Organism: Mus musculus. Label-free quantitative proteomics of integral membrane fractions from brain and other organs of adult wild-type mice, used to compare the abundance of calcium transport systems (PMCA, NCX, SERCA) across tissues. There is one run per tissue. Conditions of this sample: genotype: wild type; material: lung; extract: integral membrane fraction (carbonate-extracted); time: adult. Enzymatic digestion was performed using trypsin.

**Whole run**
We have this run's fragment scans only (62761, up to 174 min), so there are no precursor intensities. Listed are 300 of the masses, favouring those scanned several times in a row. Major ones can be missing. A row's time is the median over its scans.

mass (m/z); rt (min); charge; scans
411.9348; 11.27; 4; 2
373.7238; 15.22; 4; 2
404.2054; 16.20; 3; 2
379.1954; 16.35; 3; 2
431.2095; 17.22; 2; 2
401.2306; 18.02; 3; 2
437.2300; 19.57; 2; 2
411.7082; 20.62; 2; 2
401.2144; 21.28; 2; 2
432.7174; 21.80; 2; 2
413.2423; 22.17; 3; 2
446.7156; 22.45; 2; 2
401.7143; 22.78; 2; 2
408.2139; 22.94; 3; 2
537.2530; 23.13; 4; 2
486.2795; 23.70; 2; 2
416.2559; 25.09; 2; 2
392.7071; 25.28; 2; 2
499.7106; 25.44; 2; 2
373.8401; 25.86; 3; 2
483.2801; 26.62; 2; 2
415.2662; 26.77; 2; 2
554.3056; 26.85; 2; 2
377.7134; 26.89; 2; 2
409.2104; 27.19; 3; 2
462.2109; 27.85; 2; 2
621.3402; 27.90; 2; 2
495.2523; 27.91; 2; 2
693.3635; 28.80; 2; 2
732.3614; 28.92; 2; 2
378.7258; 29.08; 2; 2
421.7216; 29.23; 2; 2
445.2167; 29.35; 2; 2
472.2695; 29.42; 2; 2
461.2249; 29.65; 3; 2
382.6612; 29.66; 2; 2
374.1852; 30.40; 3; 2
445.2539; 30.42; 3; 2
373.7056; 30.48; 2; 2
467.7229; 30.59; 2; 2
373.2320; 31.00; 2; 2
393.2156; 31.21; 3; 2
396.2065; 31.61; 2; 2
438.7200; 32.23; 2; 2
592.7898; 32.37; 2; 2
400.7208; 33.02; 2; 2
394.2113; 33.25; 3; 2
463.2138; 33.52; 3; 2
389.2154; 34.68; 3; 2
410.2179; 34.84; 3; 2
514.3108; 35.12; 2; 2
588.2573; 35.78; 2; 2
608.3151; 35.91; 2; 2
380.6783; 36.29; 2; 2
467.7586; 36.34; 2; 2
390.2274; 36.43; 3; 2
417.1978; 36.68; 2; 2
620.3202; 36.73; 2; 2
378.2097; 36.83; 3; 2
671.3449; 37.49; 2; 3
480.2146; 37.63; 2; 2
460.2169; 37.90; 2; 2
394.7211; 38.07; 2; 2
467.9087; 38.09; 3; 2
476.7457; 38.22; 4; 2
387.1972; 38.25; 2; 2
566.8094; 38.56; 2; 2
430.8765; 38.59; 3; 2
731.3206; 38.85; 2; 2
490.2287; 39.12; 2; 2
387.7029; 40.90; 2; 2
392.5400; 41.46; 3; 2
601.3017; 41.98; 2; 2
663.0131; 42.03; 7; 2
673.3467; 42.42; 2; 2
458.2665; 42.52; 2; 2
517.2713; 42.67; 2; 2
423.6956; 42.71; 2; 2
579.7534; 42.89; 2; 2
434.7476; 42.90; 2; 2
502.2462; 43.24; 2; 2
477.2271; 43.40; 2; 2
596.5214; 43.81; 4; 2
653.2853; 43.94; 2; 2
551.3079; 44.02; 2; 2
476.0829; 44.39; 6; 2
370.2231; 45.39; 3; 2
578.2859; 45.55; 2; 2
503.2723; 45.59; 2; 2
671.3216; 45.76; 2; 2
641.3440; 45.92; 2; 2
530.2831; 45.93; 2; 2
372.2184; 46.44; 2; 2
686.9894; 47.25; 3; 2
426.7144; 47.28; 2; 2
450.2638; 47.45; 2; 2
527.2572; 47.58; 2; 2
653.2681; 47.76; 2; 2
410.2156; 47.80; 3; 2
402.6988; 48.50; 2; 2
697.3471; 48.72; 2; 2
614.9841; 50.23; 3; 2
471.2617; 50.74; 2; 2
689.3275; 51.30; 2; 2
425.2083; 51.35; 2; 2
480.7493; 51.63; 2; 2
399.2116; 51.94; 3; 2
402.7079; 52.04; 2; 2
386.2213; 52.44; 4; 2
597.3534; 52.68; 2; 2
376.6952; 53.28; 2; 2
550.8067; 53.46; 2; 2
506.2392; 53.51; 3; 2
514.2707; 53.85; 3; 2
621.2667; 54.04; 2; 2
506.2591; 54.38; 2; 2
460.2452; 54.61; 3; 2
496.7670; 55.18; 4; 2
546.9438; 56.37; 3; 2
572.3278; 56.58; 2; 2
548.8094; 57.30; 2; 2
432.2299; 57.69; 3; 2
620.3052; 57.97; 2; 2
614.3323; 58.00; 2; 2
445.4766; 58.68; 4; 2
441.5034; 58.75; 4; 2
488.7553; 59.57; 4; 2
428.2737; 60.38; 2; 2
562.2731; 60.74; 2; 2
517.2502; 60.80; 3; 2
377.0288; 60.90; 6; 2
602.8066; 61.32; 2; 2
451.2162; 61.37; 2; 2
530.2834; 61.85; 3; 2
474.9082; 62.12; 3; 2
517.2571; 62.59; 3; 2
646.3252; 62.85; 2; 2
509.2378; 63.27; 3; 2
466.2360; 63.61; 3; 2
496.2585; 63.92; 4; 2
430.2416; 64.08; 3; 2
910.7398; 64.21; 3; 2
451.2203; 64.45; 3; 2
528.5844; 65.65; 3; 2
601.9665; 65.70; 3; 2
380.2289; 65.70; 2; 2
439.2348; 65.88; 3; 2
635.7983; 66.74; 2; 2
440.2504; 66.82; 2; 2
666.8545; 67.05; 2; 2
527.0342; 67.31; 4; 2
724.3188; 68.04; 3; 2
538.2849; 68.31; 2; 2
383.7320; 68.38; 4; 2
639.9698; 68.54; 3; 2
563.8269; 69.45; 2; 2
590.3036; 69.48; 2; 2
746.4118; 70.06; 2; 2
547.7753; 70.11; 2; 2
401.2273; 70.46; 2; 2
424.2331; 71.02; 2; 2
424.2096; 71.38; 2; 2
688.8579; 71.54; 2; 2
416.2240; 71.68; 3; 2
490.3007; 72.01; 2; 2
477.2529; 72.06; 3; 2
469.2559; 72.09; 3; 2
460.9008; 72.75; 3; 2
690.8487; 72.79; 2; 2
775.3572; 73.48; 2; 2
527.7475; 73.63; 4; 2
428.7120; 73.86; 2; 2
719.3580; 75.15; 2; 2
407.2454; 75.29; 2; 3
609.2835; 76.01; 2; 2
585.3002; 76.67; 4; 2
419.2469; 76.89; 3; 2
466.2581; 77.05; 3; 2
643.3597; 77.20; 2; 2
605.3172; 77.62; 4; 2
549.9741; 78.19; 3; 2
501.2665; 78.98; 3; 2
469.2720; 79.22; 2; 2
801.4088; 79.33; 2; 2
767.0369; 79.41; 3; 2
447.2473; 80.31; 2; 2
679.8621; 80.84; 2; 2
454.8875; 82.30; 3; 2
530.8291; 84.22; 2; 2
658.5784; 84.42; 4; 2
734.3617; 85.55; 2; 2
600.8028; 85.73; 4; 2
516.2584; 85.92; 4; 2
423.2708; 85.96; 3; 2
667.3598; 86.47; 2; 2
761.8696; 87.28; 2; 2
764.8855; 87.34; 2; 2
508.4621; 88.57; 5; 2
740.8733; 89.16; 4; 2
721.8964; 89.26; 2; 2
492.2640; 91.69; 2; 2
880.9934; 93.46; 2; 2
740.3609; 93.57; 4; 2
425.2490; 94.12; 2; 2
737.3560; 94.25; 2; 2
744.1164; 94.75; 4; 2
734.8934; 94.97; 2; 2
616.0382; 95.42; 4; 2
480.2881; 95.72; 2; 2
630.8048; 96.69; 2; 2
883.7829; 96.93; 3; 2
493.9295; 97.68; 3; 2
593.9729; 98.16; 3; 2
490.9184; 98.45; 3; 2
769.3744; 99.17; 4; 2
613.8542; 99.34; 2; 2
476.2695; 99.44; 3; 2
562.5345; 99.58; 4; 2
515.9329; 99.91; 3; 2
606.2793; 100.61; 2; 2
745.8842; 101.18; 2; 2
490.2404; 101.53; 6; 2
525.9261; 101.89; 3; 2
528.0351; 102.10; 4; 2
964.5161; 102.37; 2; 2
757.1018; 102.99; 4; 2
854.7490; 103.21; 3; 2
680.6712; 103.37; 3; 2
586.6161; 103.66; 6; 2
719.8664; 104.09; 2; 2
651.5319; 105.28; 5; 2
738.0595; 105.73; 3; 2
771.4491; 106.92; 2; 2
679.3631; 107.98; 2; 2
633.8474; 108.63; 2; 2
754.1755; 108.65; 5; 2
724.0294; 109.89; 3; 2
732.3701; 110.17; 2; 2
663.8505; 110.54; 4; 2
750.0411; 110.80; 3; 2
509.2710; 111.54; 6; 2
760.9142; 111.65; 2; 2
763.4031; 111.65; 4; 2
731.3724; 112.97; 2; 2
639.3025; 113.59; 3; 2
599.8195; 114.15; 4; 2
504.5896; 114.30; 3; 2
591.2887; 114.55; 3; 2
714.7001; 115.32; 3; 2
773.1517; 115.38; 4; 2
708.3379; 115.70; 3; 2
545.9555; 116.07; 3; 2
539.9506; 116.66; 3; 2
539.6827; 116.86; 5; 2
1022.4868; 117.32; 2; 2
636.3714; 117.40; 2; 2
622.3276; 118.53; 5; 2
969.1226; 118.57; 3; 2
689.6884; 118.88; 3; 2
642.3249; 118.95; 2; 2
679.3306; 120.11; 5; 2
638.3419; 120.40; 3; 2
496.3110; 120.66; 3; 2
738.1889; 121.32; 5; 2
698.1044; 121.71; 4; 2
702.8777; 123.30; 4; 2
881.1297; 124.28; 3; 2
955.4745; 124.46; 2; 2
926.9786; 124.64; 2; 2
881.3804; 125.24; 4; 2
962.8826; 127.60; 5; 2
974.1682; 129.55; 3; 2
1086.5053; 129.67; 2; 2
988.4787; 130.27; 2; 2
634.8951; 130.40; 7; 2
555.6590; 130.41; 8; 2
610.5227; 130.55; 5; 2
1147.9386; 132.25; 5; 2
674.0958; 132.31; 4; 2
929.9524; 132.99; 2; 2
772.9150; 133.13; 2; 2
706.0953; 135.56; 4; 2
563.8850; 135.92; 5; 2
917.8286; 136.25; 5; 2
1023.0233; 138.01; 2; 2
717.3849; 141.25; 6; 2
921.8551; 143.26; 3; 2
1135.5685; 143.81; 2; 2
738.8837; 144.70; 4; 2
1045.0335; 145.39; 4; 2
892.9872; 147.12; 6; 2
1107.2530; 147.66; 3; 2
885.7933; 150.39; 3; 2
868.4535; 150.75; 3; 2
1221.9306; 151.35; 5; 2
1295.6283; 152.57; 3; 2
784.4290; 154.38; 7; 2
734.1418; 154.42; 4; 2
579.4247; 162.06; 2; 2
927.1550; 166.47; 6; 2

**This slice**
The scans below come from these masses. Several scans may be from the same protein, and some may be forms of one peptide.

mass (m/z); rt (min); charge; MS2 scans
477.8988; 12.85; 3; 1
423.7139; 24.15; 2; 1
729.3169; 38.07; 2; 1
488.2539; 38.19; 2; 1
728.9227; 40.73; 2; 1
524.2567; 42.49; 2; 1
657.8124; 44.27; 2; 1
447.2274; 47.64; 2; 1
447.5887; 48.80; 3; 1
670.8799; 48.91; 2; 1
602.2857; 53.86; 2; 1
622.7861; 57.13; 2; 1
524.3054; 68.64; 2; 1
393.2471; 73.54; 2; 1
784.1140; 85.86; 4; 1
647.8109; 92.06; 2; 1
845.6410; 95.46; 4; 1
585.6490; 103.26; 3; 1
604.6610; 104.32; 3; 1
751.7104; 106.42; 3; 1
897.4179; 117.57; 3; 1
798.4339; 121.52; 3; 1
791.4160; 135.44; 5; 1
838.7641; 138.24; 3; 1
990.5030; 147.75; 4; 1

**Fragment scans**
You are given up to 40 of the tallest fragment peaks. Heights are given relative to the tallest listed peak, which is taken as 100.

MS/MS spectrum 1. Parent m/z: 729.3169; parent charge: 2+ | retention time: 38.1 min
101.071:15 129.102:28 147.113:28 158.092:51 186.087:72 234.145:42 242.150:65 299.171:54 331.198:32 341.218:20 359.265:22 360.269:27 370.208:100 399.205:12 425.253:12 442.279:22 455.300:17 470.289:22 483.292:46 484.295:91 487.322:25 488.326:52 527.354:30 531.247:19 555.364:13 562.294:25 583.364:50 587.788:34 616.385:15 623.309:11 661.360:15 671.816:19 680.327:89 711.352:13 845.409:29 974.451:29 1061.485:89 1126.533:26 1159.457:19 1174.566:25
Sequence: NALSEDS[+79.9663]VGRDSK - strong
From: C5a anaphylatoxin chemotactic receptor 1 (C5ar1, P30993)
Explained peaks:
  129.10 y1-H2O+
  147.11 y1+
  158.09 a2+
  186.09 b2+
  234.15 y2+
  299.17 b3+
  531.25 y10-H3PO4++
  562.29 y5+
  587.79 y11-H3PO4++
  623.31 y12-H3PO4++
  661.36 y6+
  680.33 parent-H3PO4++
  845.41 y8-H3PO4+
  974.45 y9-H3PO4+
  1061.49 y10-H3PO4+
  1159.46 y10+
  1174.57 y11-H3PO4+

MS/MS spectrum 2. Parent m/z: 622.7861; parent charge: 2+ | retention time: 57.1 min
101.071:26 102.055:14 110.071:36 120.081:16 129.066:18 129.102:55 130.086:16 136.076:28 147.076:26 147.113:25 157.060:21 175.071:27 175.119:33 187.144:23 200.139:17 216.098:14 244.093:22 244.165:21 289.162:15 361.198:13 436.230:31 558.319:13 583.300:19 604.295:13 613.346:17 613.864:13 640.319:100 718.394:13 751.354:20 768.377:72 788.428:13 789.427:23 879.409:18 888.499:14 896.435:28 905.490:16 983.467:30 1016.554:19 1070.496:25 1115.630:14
Sequence: SSSSQQGFFNR - very strong
From: Protein FAM241B (Fam241b, Q9D882)
Explained peaks:
  101.07 imm(Q)
  120.08 imm(F)
  147.08 a2+
  157.06 b2-H2O+
  175.07 b2+
  175.12 y1+
  216.10 int(SQ)
  244.09 b3-H2O+
  289.16 y2+
  436.23 y3+
  583.30 y4+
  640.32 y5+
  751.35 y6-NH3+
  768.38 y6+
  879.41 y7-NH3+
  896.44 y7+
  983.47 y8+
  1070.50 y9+

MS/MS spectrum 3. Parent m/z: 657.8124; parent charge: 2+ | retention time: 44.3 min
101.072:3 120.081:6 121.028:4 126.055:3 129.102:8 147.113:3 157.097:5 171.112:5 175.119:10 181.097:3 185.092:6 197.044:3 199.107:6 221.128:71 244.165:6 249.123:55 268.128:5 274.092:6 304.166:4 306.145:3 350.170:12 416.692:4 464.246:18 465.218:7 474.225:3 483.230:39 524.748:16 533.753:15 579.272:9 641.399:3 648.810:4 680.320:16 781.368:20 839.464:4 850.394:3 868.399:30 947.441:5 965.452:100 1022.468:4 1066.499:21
Sequence: TFTPSTTDTSTR - very strong
From: C5a anaphylatoxin chemotactic receptor 1 (C5ar1, P30993)
Explained peaks:
  120.08 imm(F)
  157.10 int(PS-CO)
  171.11 int(TP-CO)
  175.12 y1+
  181.10 int(TP-H2O)
  185.09 int(PS)
  199.11 int(TP)
  221.13 a2+
  249.12 b2+
  350.17 b3+
  464.25 y4+
  474.23 y9-H2O++
  483.23 y9++
  524.75 y10-H2O++
  533.75 y10++
  579.27 y5+
  648.81 parent-H2O++
  680.32 y6+
  781.37 y7+
  850.39 y8-H2O+
  868.40 y8+
  947.44 y9-H2O+
  965.45 y9+
  1066.50 y10+

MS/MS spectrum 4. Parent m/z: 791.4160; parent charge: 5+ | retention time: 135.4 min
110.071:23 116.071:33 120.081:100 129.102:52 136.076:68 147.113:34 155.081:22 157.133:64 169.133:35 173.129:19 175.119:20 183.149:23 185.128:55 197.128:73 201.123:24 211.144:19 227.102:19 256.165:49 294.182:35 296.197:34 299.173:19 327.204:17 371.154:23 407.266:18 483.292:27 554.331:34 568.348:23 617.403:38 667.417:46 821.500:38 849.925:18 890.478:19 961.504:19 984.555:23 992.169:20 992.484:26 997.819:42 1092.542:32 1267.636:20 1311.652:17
Sequence: AIAIAAGVPVVPGTDSPISSLHEAHEFSNTYGFPIIFK - strong
From: a variant or close relative of Pyruvate carboxylase, mitochondrial (Pc, Q05920)
Explained peaks:
  110.07 imm(H)
  120.08 imm(F)
  129.10 y1-H2O+
  136.08 imm(Y)
  147.11 y1+
  155.08 int(PG)
  157.13 a2+
  169.13 int(VP-CO)
  173.13 int(IS-CO)
  183.15 int(PI-CO)
  185.13 b2+
  197.13 int(VP)
  201.12 int(IS)
  211.14 int(PI)
  256.17 b3+
  294.18 y2+
  296.20 int(VPV)
  299.17 int(AAGV)
  327.20 int(AIAA)
  371.15 int(PGTD)
  407.27 y3+
  568.35 b7+
  617.40 y5+
  667.42 b8+
  821.50 y7+
  984.56 y8+
  997.82 y27+++
  1267.64 y22++

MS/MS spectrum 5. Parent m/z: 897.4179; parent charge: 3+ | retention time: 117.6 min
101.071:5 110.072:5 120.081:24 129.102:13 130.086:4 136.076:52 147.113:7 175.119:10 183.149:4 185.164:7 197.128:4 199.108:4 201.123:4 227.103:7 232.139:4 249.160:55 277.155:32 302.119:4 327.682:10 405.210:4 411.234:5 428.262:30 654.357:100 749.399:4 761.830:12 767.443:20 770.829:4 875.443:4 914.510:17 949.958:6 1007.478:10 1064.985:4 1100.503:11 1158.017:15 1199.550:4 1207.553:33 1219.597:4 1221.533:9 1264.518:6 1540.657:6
Sequence: no peptide assigned

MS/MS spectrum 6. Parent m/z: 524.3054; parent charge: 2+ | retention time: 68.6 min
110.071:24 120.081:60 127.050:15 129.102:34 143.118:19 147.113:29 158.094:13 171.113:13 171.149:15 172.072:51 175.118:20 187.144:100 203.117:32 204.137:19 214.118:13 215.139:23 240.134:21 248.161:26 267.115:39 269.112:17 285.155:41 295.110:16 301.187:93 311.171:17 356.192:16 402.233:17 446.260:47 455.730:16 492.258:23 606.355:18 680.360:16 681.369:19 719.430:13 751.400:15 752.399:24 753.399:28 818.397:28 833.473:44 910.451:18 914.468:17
Sequence: TLNLTSVATK - very strong
From: LIM domain only 7 (Lmo7, F6VG99)
Explained peaks:
  129.10 y1-H2O+
  147.11 y1+
  187.14 a2+
  215.14 b2+
  248.16 y2+
  301.19 a3+
  311.17 b3-H2O+
  719.43 y7+
  833.47 y8+

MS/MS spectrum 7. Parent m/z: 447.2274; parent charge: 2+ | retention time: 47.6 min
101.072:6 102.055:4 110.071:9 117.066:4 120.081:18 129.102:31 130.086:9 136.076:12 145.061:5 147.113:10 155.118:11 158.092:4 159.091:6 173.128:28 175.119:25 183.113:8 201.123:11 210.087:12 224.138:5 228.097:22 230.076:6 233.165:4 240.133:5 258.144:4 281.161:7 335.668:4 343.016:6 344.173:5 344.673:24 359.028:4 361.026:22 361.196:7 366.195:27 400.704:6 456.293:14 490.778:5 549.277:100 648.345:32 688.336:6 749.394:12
Sequence: GSTVTSWR - very strong
From: LIM domain only 7 (Lmo7, F6VG99)
Explained peaks:
  117.07 a2+
  145.06 b2+
  158.09 y1-NH3+
  159.09 imm(W)
  173.13 int(TV-CO)
  175.12 y1+
  183.11 int(TV-H2O)
  201.12 int(TV)
  228.10 b3-H2O+
  344.17 y2-NH3+
  361.20 y2+
  366.20 y6-H2O++
  549.28 y4+
  648.35 y5+
  749.39 y6+

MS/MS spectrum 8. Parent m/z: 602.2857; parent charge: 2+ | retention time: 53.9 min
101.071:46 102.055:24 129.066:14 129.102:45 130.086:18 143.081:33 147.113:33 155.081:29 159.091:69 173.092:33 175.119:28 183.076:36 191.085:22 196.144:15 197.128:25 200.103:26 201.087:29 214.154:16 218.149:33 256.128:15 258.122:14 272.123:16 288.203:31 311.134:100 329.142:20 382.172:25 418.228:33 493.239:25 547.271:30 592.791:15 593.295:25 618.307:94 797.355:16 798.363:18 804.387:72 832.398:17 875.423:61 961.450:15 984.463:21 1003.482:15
Sequence: EAQAWAEAEAK - very strong
From: LIM domain only 7 (Lmo7, F6VG99)
Explained peaks:
  101.07 imm(Q)
  102.06 a1+
  129.10 y1-H2O+
  130.09 y1-NH3+
  147.11 y1+
  159.09 imm(W)
  173.09 a2+
  183.08 b2-H2O+
  200.10 int(AQ)
  201.09 b2+
  218.15 y2+
  258.12 int(AW)
  272.12 int(AEA)
  311.13 b3-H2O+
  329.14 b3+
  382.17 b4-H2O+
  418.23 y4+
  493.24 y9-H2O++
  547.27 y5+
  618.31 y6+
  804.39 y7+
  875.42 y8+
  1003.48 y9+

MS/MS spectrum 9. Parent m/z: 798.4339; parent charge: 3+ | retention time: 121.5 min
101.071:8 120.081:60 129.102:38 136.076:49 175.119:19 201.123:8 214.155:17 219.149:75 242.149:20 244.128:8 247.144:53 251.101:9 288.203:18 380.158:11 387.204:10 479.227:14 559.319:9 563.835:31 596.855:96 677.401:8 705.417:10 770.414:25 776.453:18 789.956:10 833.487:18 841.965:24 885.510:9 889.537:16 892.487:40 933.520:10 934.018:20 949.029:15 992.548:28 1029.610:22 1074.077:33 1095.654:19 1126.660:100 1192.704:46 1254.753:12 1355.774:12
Sequence: VFYSITGQGADKPPVGVFIIER - very strong
From: Cadherin-1 (Cdh1, P09803)
Explained peaks:
  101.07 imm(Q)
  120.08 imm(F)
  136.08 imm(Y)
  175.12 y1+
  201.12 int(SI)
  219.15 a2+
  244.13 int(DK)
  247.14 b2+
  251.10 int(YS)
  479.23 b4-H2O+
  563.84 y10++
  677.40 y5+
  833.49 y7+
  841.97 y16++
  892.49 y17++
  949.03 y18++
  992.55 y19++
  1029.61 y9+
  1074.08 y20++
  1126.66 y10+
  1254.75 y11+
Probable second peptide in the scan: QIYPPINVLPSLSR, charge 2, m/z 798.96; its peaks: b2+ 242.15, y5+ 559.32, y8+ 885.51, y10+ 1095.65, y11+ 1192.70, y12+ 1355.77

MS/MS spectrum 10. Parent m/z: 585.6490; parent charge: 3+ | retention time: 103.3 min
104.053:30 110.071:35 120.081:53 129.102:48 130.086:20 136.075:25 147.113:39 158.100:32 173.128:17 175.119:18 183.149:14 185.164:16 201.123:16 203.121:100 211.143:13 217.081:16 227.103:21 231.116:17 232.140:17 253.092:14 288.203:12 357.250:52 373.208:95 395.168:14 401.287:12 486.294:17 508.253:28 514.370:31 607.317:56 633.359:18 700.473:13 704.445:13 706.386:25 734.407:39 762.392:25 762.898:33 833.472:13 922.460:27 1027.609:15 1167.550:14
Sequence: EAHGIVVTDVTFLPEK - very strong
From: Guanine nucleotide-exchange factor SEC12 (Preb, Q9WUQ2)
Explained peaks:
  110.07 imm(H)
  120.08 imm(F)
  129.10 y1-H2O+
  130.09 y1-NH3+
  147.11 y1+
  173.13 int(VT-CO)
  183.15 int(LP-CO)
  201.12 int(VT)
  211.14 int(LP)
  217.08 int(TD)
  227.10 int(PE)
  373.21 y3+
  395.17 b4+
  486.29 y4+
  508.25 b5+
  607.32 b6+
  633.36 y5+
  706.39 b7+
  734.41 y6+
  833.47 y7+
  922.46 b9+

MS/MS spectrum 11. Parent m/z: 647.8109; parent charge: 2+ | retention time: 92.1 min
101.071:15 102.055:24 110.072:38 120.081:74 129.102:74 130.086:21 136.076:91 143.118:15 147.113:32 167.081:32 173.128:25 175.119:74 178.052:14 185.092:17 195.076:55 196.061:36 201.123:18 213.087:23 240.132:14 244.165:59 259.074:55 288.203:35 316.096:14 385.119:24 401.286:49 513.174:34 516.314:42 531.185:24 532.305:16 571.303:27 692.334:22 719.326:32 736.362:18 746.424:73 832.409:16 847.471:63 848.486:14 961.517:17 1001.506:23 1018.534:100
Sequence: EM[+15.9949]GNTVMDIIR - very strong
From: CD82 antigen (Cd82, P40237)
Explained peaks:
  102.06 a1+
  173.13 int(TV-CO)
  175.12 y1+
  201.12 int(TV)
  213.09 b2-CH4SO+
  259.07 b2-H2O+
  288.20 y2+
  316.10 b3-H2O+
  401.29 y3+
  516.31 y4+
  531.19 b5-H2O+
  746.42 y6+
  847.47 y7+
  961.52 y8+
  1001.51 y9-NH3+
  1018.53 y9+

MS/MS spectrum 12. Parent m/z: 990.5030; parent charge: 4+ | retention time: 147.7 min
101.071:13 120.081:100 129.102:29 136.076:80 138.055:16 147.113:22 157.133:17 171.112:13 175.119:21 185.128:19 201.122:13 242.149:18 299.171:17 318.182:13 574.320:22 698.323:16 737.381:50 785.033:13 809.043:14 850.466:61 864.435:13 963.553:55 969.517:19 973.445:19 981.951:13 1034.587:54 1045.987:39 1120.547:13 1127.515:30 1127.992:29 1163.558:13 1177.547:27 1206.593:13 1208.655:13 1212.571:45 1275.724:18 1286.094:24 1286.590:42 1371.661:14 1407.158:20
Sequence: LMDDLDRNKDQEVNFQEYVAFLGALALIYNEALK - strong
From: Protein S100-A6 (S100a6, P14069)
Explained peaks:
  101.07 imm(Q)
  120.08 imm(F)
  129.10 y1-H2O+
  136.08 imm(Y)
  147.11 y1+
  157.13 int(AL-CO)
  171.11 int(VA)
  185.13 int(AL)
  242.15 int(LGA)
  318.18 int(VAF)
  574.32 y5+
  737.38 y6+
  785.03 b19+++
  850.47 y7+
  963.55 y8+
  973.45 b8+
  1034.59 y9+
  1045.99 b17++
  1127.52 b18++
  1212.57 b20++
  1275.72 y12+
  1286.09 b21++
  1286.59 b21++ isotope

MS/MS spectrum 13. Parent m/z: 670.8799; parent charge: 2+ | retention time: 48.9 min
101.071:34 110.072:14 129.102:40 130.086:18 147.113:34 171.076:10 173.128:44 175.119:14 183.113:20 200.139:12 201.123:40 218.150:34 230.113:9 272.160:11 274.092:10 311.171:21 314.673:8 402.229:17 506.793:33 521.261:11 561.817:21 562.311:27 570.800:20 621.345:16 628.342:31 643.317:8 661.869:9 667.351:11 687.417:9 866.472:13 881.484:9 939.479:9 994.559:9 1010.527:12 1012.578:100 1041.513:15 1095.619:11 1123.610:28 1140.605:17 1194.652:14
Sequence: VTQPLDREAIAK - very strong
From: Cadherin-1 (Cdh1, P09803)
Explained peaks:
  101.07 imm(Q)
  129.10 y1-H2O+
  130.09 y1-NH3+
  147.11 y1+
  173.13 a2+
  183.11 b2-H2O+
  200.14 y2-H2O+
  201.12 b2+
  218.15 y2+
  230.11 int(TQ)
  311.17 b3-H2O+
  506.79 y9++
  561.82 y10-H2O++
  562.31 b10++
  621.35 y11++
  661.87 parent-H2O++
  687.42 y6+
  994.56 y9-H2O+
  1010.53 b9+
  1012.58 y9+
  1095.62 a10+
  1123.61 b10+
  1194.65 b11+

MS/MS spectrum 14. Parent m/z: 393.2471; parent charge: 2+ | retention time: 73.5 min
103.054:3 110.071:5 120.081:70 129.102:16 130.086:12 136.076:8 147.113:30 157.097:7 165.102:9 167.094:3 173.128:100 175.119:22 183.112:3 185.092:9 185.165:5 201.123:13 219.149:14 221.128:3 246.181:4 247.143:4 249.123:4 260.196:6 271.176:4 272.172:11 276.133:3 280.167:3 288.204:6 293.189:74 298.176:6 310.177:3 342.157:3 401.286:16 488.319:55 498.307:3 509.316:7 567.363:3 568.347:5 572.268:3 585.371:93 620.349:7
Sequence: SLPSIIR - moderate / SLPSILR - very weak
Mass alone cannot separate the I and L versions.
From: C5a anaphylatoxin chemotactic receptor 1 (C5ar1, P30993) (or a close relative)
Explained peaks, assuming the first:
  157.10 int(PS-CO)
  173.13 a2+
  175.12 y1+
  183.11 b2-H2O+
  185.09 int(PS)
  201.12 b2+
  271.18 y2-NH3+
  280.17 b3-H2O+
  288.20 y2+
  293.19 y5++
  298.18 b3+
  401.29 y3+
  488.32 y4+
  567.36 y5-H2O+
  568.35 y5-NH3+
  585.37 y5+

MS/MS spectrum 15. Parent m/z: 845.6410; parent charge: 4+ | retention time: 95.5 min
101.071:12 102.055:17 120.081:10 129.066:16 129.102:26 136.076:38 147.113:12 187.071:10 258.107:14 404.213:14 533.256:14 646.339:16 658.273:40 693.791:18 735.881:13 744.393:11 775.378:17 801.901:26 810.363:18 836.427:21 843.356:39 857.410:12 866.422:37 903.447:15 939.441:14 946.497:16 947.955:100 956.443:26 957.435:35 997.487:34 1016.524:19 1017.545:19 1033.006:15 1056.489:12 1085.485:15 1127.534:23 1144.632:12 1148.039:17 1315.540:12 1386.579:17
Sequence: AGEEDRGQLEDDAVYEDQSQKLQELEQEK - very strong
From: LIM domain only 7 (Lmo7, F6VG99)
Explained peaks:
  101.07 a2+
  102.06 imm(E)
  129.07 b2+
  129.10 y1-H2O+
  136.08 imm(Y)
  147.11 y1+
  187.07 int(GE)
  258.11 b3+
  404.21 y3+
  533.26 y4+
  646.34 y5+
  658.27 b6+
  693.79 b13++
  735.88 y12-NH3++
  744.39 y12++
  775.38 y6+
  801.90 y13++
  843.36 b8+
  857.41 y14-H2O++
  866.42 y14++
  903.45 y7+
  939.44 y15-NH3++
  947.96 y15++
  956.44 b9+
  997.49 y16++
  1016.52 y8+
  1033.01 y17++
  1085.49 b10+
  1148.04 y19++
  1315.54 b12+
  1386.58 b13+

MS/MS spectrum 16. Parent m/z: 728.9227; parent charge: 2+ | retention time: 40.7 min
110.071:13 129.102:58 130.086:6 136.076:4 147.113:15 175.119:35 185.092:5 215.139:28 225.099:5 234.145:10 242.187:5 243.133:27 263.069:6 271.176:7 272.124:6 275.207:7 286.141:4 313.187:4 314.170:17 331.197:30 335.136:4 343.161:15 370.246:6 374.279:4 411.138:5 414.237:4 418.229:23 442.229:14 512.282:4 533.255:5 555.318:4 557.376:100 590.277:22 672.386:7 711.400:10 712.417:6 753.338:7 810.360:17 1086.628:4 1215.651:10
Sequence: IKEEDNQLIVKK - strong
From: CD82 antigen (Cd82, P40237)
Explained peaks:
  129.10 y1-H2O+
  130.09 y1-NH3+
  147.11 y1+
  242.19 b2+
  275.21 y2+
  374.28 y3+
  672.39 y11++
  1086.63 y9+
  1215.65 y10+

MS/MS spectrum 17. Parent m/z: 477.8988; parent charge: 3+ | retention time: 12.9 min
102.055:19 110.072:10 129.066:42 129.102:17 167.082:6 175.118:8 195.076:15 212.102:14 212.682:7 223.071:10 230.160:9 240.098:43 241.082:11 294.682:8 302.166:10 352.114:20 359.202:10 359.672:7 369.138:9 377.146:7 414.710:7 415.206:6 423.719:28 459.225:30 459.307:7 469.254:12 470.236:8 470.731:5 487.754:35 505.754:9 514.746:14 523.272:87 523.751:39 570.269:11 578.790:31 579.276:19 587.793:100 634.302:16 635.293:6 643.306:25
Sequence: EQEAQEEERRK - very strong
From: LIM domain only 7 (Lmo7, F6VG99)
Explained peaks:
  102.06 a1+
  129.10 y1-H2O+
  230.16 y3++
  240.10 b2-H2O+
  241.08 b2-NH3+
  294.68 y4++
  359.20 y5++
  369.14 b3-H2O+
  415.21 y6-NH3++
  423.72 y6++
  459.31 y3+
  487.75 y7++
  523.27 y8++
  578.79 y9-H2O++
  579.28 y9-NH3++
  587.79 y9++
  643.31 y10-NH3++

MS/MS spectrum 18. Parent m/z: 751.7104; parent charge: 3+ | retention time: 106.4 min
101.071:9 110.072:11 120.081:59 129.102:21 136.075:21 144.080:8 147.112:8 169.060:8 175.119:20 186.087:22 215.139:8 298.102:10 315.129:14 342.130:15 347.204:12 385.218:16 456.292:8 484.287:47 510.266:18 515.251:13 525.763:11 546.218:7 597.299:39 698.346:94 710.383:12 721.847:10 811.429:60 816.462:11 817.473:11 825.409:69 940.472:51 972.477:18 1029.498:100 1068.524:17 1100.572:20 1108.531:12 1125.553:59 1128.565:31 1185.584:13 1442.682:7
Sequence: RVEVPEDFGVGQEITSYTAR - very strong
From: Cadherin-1 (Cdh1, P09803)
Explained peaks:
  101.07 imm(Q)
  120.08 b2-NH3++
  136.08 imm(Y)
  175.12 y1+
  186.09 int(GQ)
  215.14 int(IT)
  315.13 int(GQE)
  342.13 int(PED)
  347.20 y3+
  385.22 b3+
  456.29 a4+
  484.29 b4+
  510.27 y4+
  515.25 b9++
  525.76 y9-H2O++
  546.22 int(PEDFG)
  597.30 y5+
  698.35 y6+
  710.38 b6+
  721.85 b13++
  811.43 y7+
  825.41 b7+
  940.47 y8+
  972.48 b8+
  1029.50 b9+
  1068.52 y9+
  1100.57 a10+
  1108.53 y10-NH3+
  1125.55 y10+
  1128.57 b10+
  1185.58 b11+
  1442.68 b13+

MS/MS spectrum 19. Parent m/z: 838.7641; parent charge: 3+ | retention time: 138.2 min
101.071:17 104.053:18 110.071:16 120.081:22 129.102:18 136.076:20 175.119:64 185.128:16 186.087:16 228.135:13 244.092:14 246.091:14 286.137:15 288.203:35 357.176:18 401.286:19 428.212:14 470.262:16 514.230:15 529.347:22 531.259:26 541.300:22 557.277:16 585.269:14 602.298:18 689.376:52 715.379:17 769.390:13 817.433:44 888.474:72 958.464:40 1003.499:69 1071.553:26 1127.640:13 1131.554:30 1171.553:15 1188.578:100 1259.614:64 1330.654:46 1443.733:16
Sequence: ATMNLALAGDILAAGQDAQC[+57.0215]QLLR - very strong
From: Guanine nucleotide-exchange factor SEC12 (Preb, Q9WUQ2)
Explained peaks:
  101.07 imm(Q)
  104.05 imm(M)
  175.12 y1+
  185.13 int(LA)
  186.09 int(GQ)
  228.14 int(NL)
  244.09 int(QD)
  246.09 int(MN)
  286.14 int(GDI)
  288.20 y2+
  357.18 int(LAGD)
  401.29 y3+
  514.23 b5-NH3+
  529.35 y4+
  531.26 b5+
  557.28 y9-H2O++
  585.27 b6-NH3+
  602.30 b6+
  689.38 y5+
  715.38 b7+
  769.39 b8-NH3+
  817.43 y6+
  888.47 y7+
  958.46 b10+
  1003.50 y8+
  1071.55 b11+
  1131.55 y9+
  1171.55 y10-NH3+
  1188.58 y10+
  1259.61 y11+
  1330.65 y12+
  1443.73 y13+

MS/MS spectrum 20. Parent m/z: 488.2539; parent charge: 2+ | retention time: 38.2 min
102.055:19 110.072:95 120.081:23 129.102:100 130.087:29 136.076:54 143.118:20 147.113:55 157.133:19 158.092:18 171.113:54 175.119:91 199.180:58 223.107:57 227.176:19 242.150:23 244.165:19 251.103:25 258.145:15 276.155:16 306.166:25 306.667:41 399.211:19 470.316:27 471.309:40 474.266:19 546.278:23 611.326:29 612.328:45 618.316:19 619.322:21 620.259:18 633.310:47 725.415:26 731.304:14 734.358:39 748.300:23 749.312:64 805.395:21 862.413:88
Sequence: IGATSFSHR - very strong
From: LIM domain only 7 (Lmo7, F6VG99)
Explained peaks:
  110.07 imm(H)
  120.08 imm(F)
  143.12 a2+
  158.09 y1-NH3+
  171.11 b2+
  175.12 y1+
  242.15 b3+
  399.21 y3+
  546.28 y4+
  633.31 y5+
  734.36 y6+
  805.40 y7+
  862.41 y8+

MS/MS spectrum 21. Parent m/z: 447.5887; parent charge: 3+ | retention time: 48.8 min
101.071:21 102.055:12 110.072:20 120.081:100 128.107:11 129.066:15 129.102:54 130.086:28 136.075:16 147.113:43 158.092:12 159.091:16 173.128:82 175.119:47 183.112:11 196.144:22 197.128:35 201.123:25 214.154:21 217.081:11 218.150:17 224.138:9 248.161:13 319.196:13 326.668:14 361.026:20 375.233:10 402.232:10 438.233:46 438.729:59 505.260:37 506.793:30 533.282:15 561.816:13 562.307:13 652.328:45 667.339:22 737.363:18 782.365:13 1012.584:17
The same neutral mass as scan 13, at another charge and at about the same time. Shared peaks include scan 13's b2+, b10++, y1+, y2+, y9+ and y9++.
Sequence: VTQPLDREAIAK - strong
From: Cadherin-1 (Cdh1, P09803)
Explained peaks:
  101.07 imm(Q)
  102.06 imm(E)
  129.10 y1-H2O+
  130.09 y1-NH3+
  147.11 y1+
  173.13 a2+
  183.11 b2-H2O+
  201.12 b2+
  218.15 y2+
  506.79 y9++
  561.82 y10-H2O++
  562.31 b10++
  1012.58 y9+

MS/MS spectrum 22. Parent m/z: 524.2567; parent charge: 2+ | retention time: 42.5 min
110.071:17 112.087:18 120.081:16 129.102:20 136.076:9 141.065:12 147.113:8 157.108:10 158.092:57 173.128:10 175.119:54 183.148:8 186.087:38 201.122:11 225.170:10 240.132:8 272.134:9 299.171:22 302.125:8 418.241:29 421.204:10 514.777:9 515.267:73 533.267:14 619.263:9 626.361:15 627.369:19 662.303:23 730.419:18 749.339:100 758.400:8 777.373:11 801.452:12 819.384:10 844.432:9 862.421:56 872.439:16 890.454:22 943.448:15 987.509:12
Relative to scan 1, the neutral mass is about 410.12 Da lighter. The peaks in common include scan 1's b2+ and b3+. Moved by the same mass: scan 1's y10+ to 749.34 (y7+ here).
Sequence: NALSEDSVGR - very strong
From: C5a anaphylatoxin chemotactic receptor 1 (C5ar1, P30993)
Explained peaks:
  112.09 imm(R-NH3)
  157.11 y1-H2O+
  158.09 a2+
  173.13 int(LS-CO)
  175.12 y1+
  186.09 b2+
  201.12 int(LS)
  299.17 b3+
  418.24 y4+
  533.27 y5+
  662.30 y6+
  749.34 y7+
  862.42 y8+

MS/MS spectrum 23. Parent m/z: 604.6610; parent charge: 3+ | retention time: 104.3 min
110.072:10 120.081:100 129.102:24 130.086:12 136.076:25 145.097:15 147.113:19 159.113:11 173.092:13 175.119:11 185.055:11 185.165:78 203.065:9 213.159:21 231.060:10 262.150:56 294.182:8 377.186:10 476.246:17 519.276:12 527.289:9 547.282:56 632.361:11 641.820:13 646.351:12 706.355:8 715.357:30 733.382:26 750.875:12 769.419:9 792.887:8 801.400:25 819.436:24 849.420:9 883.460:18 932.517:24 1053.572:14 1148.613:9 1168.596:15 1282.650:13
Sequence: LLGPHETALFSVAVDSR - very strong
From: Guanine nucleotide-exchange factor SEC12 (Preb, Q9WUQ2)
Explained peaks:
  110.07 imm(H)
  120.08 imm(F)
  145.10 int(TA-CO)
  173.09 int(TA)
  175.12 y1+
  185.06 int(DS-H2O)
  203.07 int(DS)
  262.15 y2+
  476.25 y4+
  547.28 y5+
  646.35 y6+
  733.38 y7+
  819.44 b8+
  932.52 b9+
  1148.61 b11-H2O+

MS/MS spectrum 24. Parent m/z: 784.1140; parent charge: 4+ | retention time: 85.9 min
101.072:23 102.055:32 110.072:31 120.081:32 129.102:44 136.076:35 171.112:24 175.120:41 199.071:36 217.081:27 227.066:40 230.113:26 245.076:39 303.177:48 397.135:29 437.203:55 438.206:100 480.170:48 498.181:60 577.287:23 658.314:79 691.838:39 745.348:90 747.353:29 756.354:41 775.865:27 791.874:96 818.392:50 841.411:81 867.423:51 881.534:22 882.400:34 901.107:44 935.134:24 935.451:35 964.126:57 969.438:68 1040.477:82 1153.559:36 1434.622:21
Sequence: EDSTTFANREDSVVAETQLASHSPEEQR - very strong
From: LIM domain only 7 (Lmo7, F6VG99)
Explained peaks:
  101.07 imm(Q)
  102.06 a1+
  110.07 imm(H)
  120.08 imm(F)
  171.11 int(VA)
  175.12 y1+
  217.08 a2+
  227.07 b2-H2O+
  230.11 int(TQ)
  245.08 b2+
  303.18 y2+
  437.20 int(STTF)
  577.29 y10++
  658.31 y5+
  691.84 y12++
  745.35 y6+
  747.35 y13-H2O++
  756.35 y13++
  791.87 y14++
  818.39 y22+++
  841.41 y15++
  867.42 y23+++
  882.40 y7+
  901.11 y24+++
  969.44 y8+
  1040.48 y9+
  1153.56 y10+
  1434.62 b13-H2O+

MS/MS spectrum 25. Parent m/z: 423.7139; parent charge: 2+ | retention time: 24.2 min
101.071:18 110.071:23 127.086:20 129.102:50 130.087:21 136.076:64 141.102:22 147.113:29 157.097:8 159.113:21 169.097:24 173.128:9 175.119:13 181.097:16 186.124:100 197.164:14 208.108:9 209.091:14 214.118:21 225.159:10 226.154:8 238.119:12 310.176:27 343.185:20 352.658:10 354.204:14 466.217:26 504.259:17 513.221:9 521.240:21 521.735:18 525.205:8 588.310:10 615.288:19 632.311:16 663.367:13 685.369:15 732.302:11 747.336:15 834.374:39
Sequence: not identified

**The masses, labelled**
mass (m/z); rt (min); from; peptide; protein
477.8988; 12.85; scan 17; EQEAQEEERRK; Lmo7
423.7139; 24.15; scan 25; unlabelled; -
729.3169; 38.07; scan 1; NALSEDS[+79.9663]VGRDSK; C5ar1
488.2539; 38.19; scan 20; IGATSFSHR; Lmo7
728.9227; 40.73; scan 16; IKEEDNQLIVKK; Cd82
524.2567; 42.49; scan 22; NALSEDSVGR; C5ar1
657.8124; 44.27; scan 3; TFTPSTTDTSTR; C5ar1
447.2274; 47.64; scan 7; GSTVTSWR; Lmo7
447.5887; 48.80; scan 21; VTQPLDREAIAK; Cdh1
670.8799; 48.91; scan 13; VTQPLDREAIAK; Cdh1
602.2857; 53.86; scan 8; EAQAWAEAEAK; Lmo7
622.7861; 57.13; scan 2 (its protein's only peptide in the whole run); SSSSQQGFFNR; Fam241b (rests on one peptide)
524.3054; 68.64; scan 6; TLNLTSVATK; Lmo7
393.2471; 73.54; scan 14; SLPSIIR (I or L uncertain); C5ar1 (or a close relative)
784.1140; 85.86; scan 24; EDSTTFANREDSVVAETQLASHSPEEQR; Lmo7
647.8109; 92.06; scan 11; EM[+15.9949]GNTVMDIIR; Cd82
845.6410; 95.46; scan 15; AGEEDRGQLEDDAVYEDQSQKLQELEQEK; Lmo7
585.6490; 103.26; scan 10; EAHGIVVTDVTFLPEK; Preb
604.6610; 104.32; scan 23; LLGPHETALFSVAVDSR; Preb
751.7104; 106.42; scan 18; RVEVPEDFGVGQEITSYTAR; Cdh1
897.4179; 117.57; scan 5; unlabelled; -
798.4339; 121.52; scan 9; VFYSITGQGADKPPVGVFIIER; Cdh1
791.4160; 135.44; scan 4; AIAIAAGVPVVPGTDSPISSLHEAHEFSNTYGFPIIFK; a variant or close relative of Pc
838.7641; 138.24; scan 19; ATMNLALAGDILAAGQDAQC[+57.0215]QLLR; Preb
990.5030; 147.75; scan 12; LMDDLDRNKDQEVNFQEYVAFLGALALIYNEALK; S100a6

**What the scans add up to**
- Scans 1, 3, 14 and 22: 4 peptides of C5a anaphylatoxin chemotactic receptor 1 (C5ar1, P30993). These scans cover residues 315-346 of its 351 residues. 1 of the peptides could also come from a close relative.
- Scans 6, 7, 8, 15, 17, 20 and 24: 7 peptides of LIM domain only 7 (Lmo7, F6VG99). These scans cover residues 618-625, 669-696, 1015-1024, 1216-1244, 1248-1258, 1261-1271 and 1372-1380 of its 1604 residues.
- Scans 9, 13, 18 and 21: 3 peptides of Cadherin-1 (Cdh1, P09803). These scans cover residues 190-211, 218-229 and 494-513 of its 884 residues.
- Scans 10, 19 and 23: 3 peptides of Guanine nucleotide-exchange factor SEC12 (Preb, Q9WUQ2). These scans cover residues 71-94, 340-355 and 361-377 of its 417 residues.
- Scans 11 and 16: 2 peptides of CD82 antigen (Cd82, P40237). These scans cover residues 116-126 and 179-190 of its 266 residues.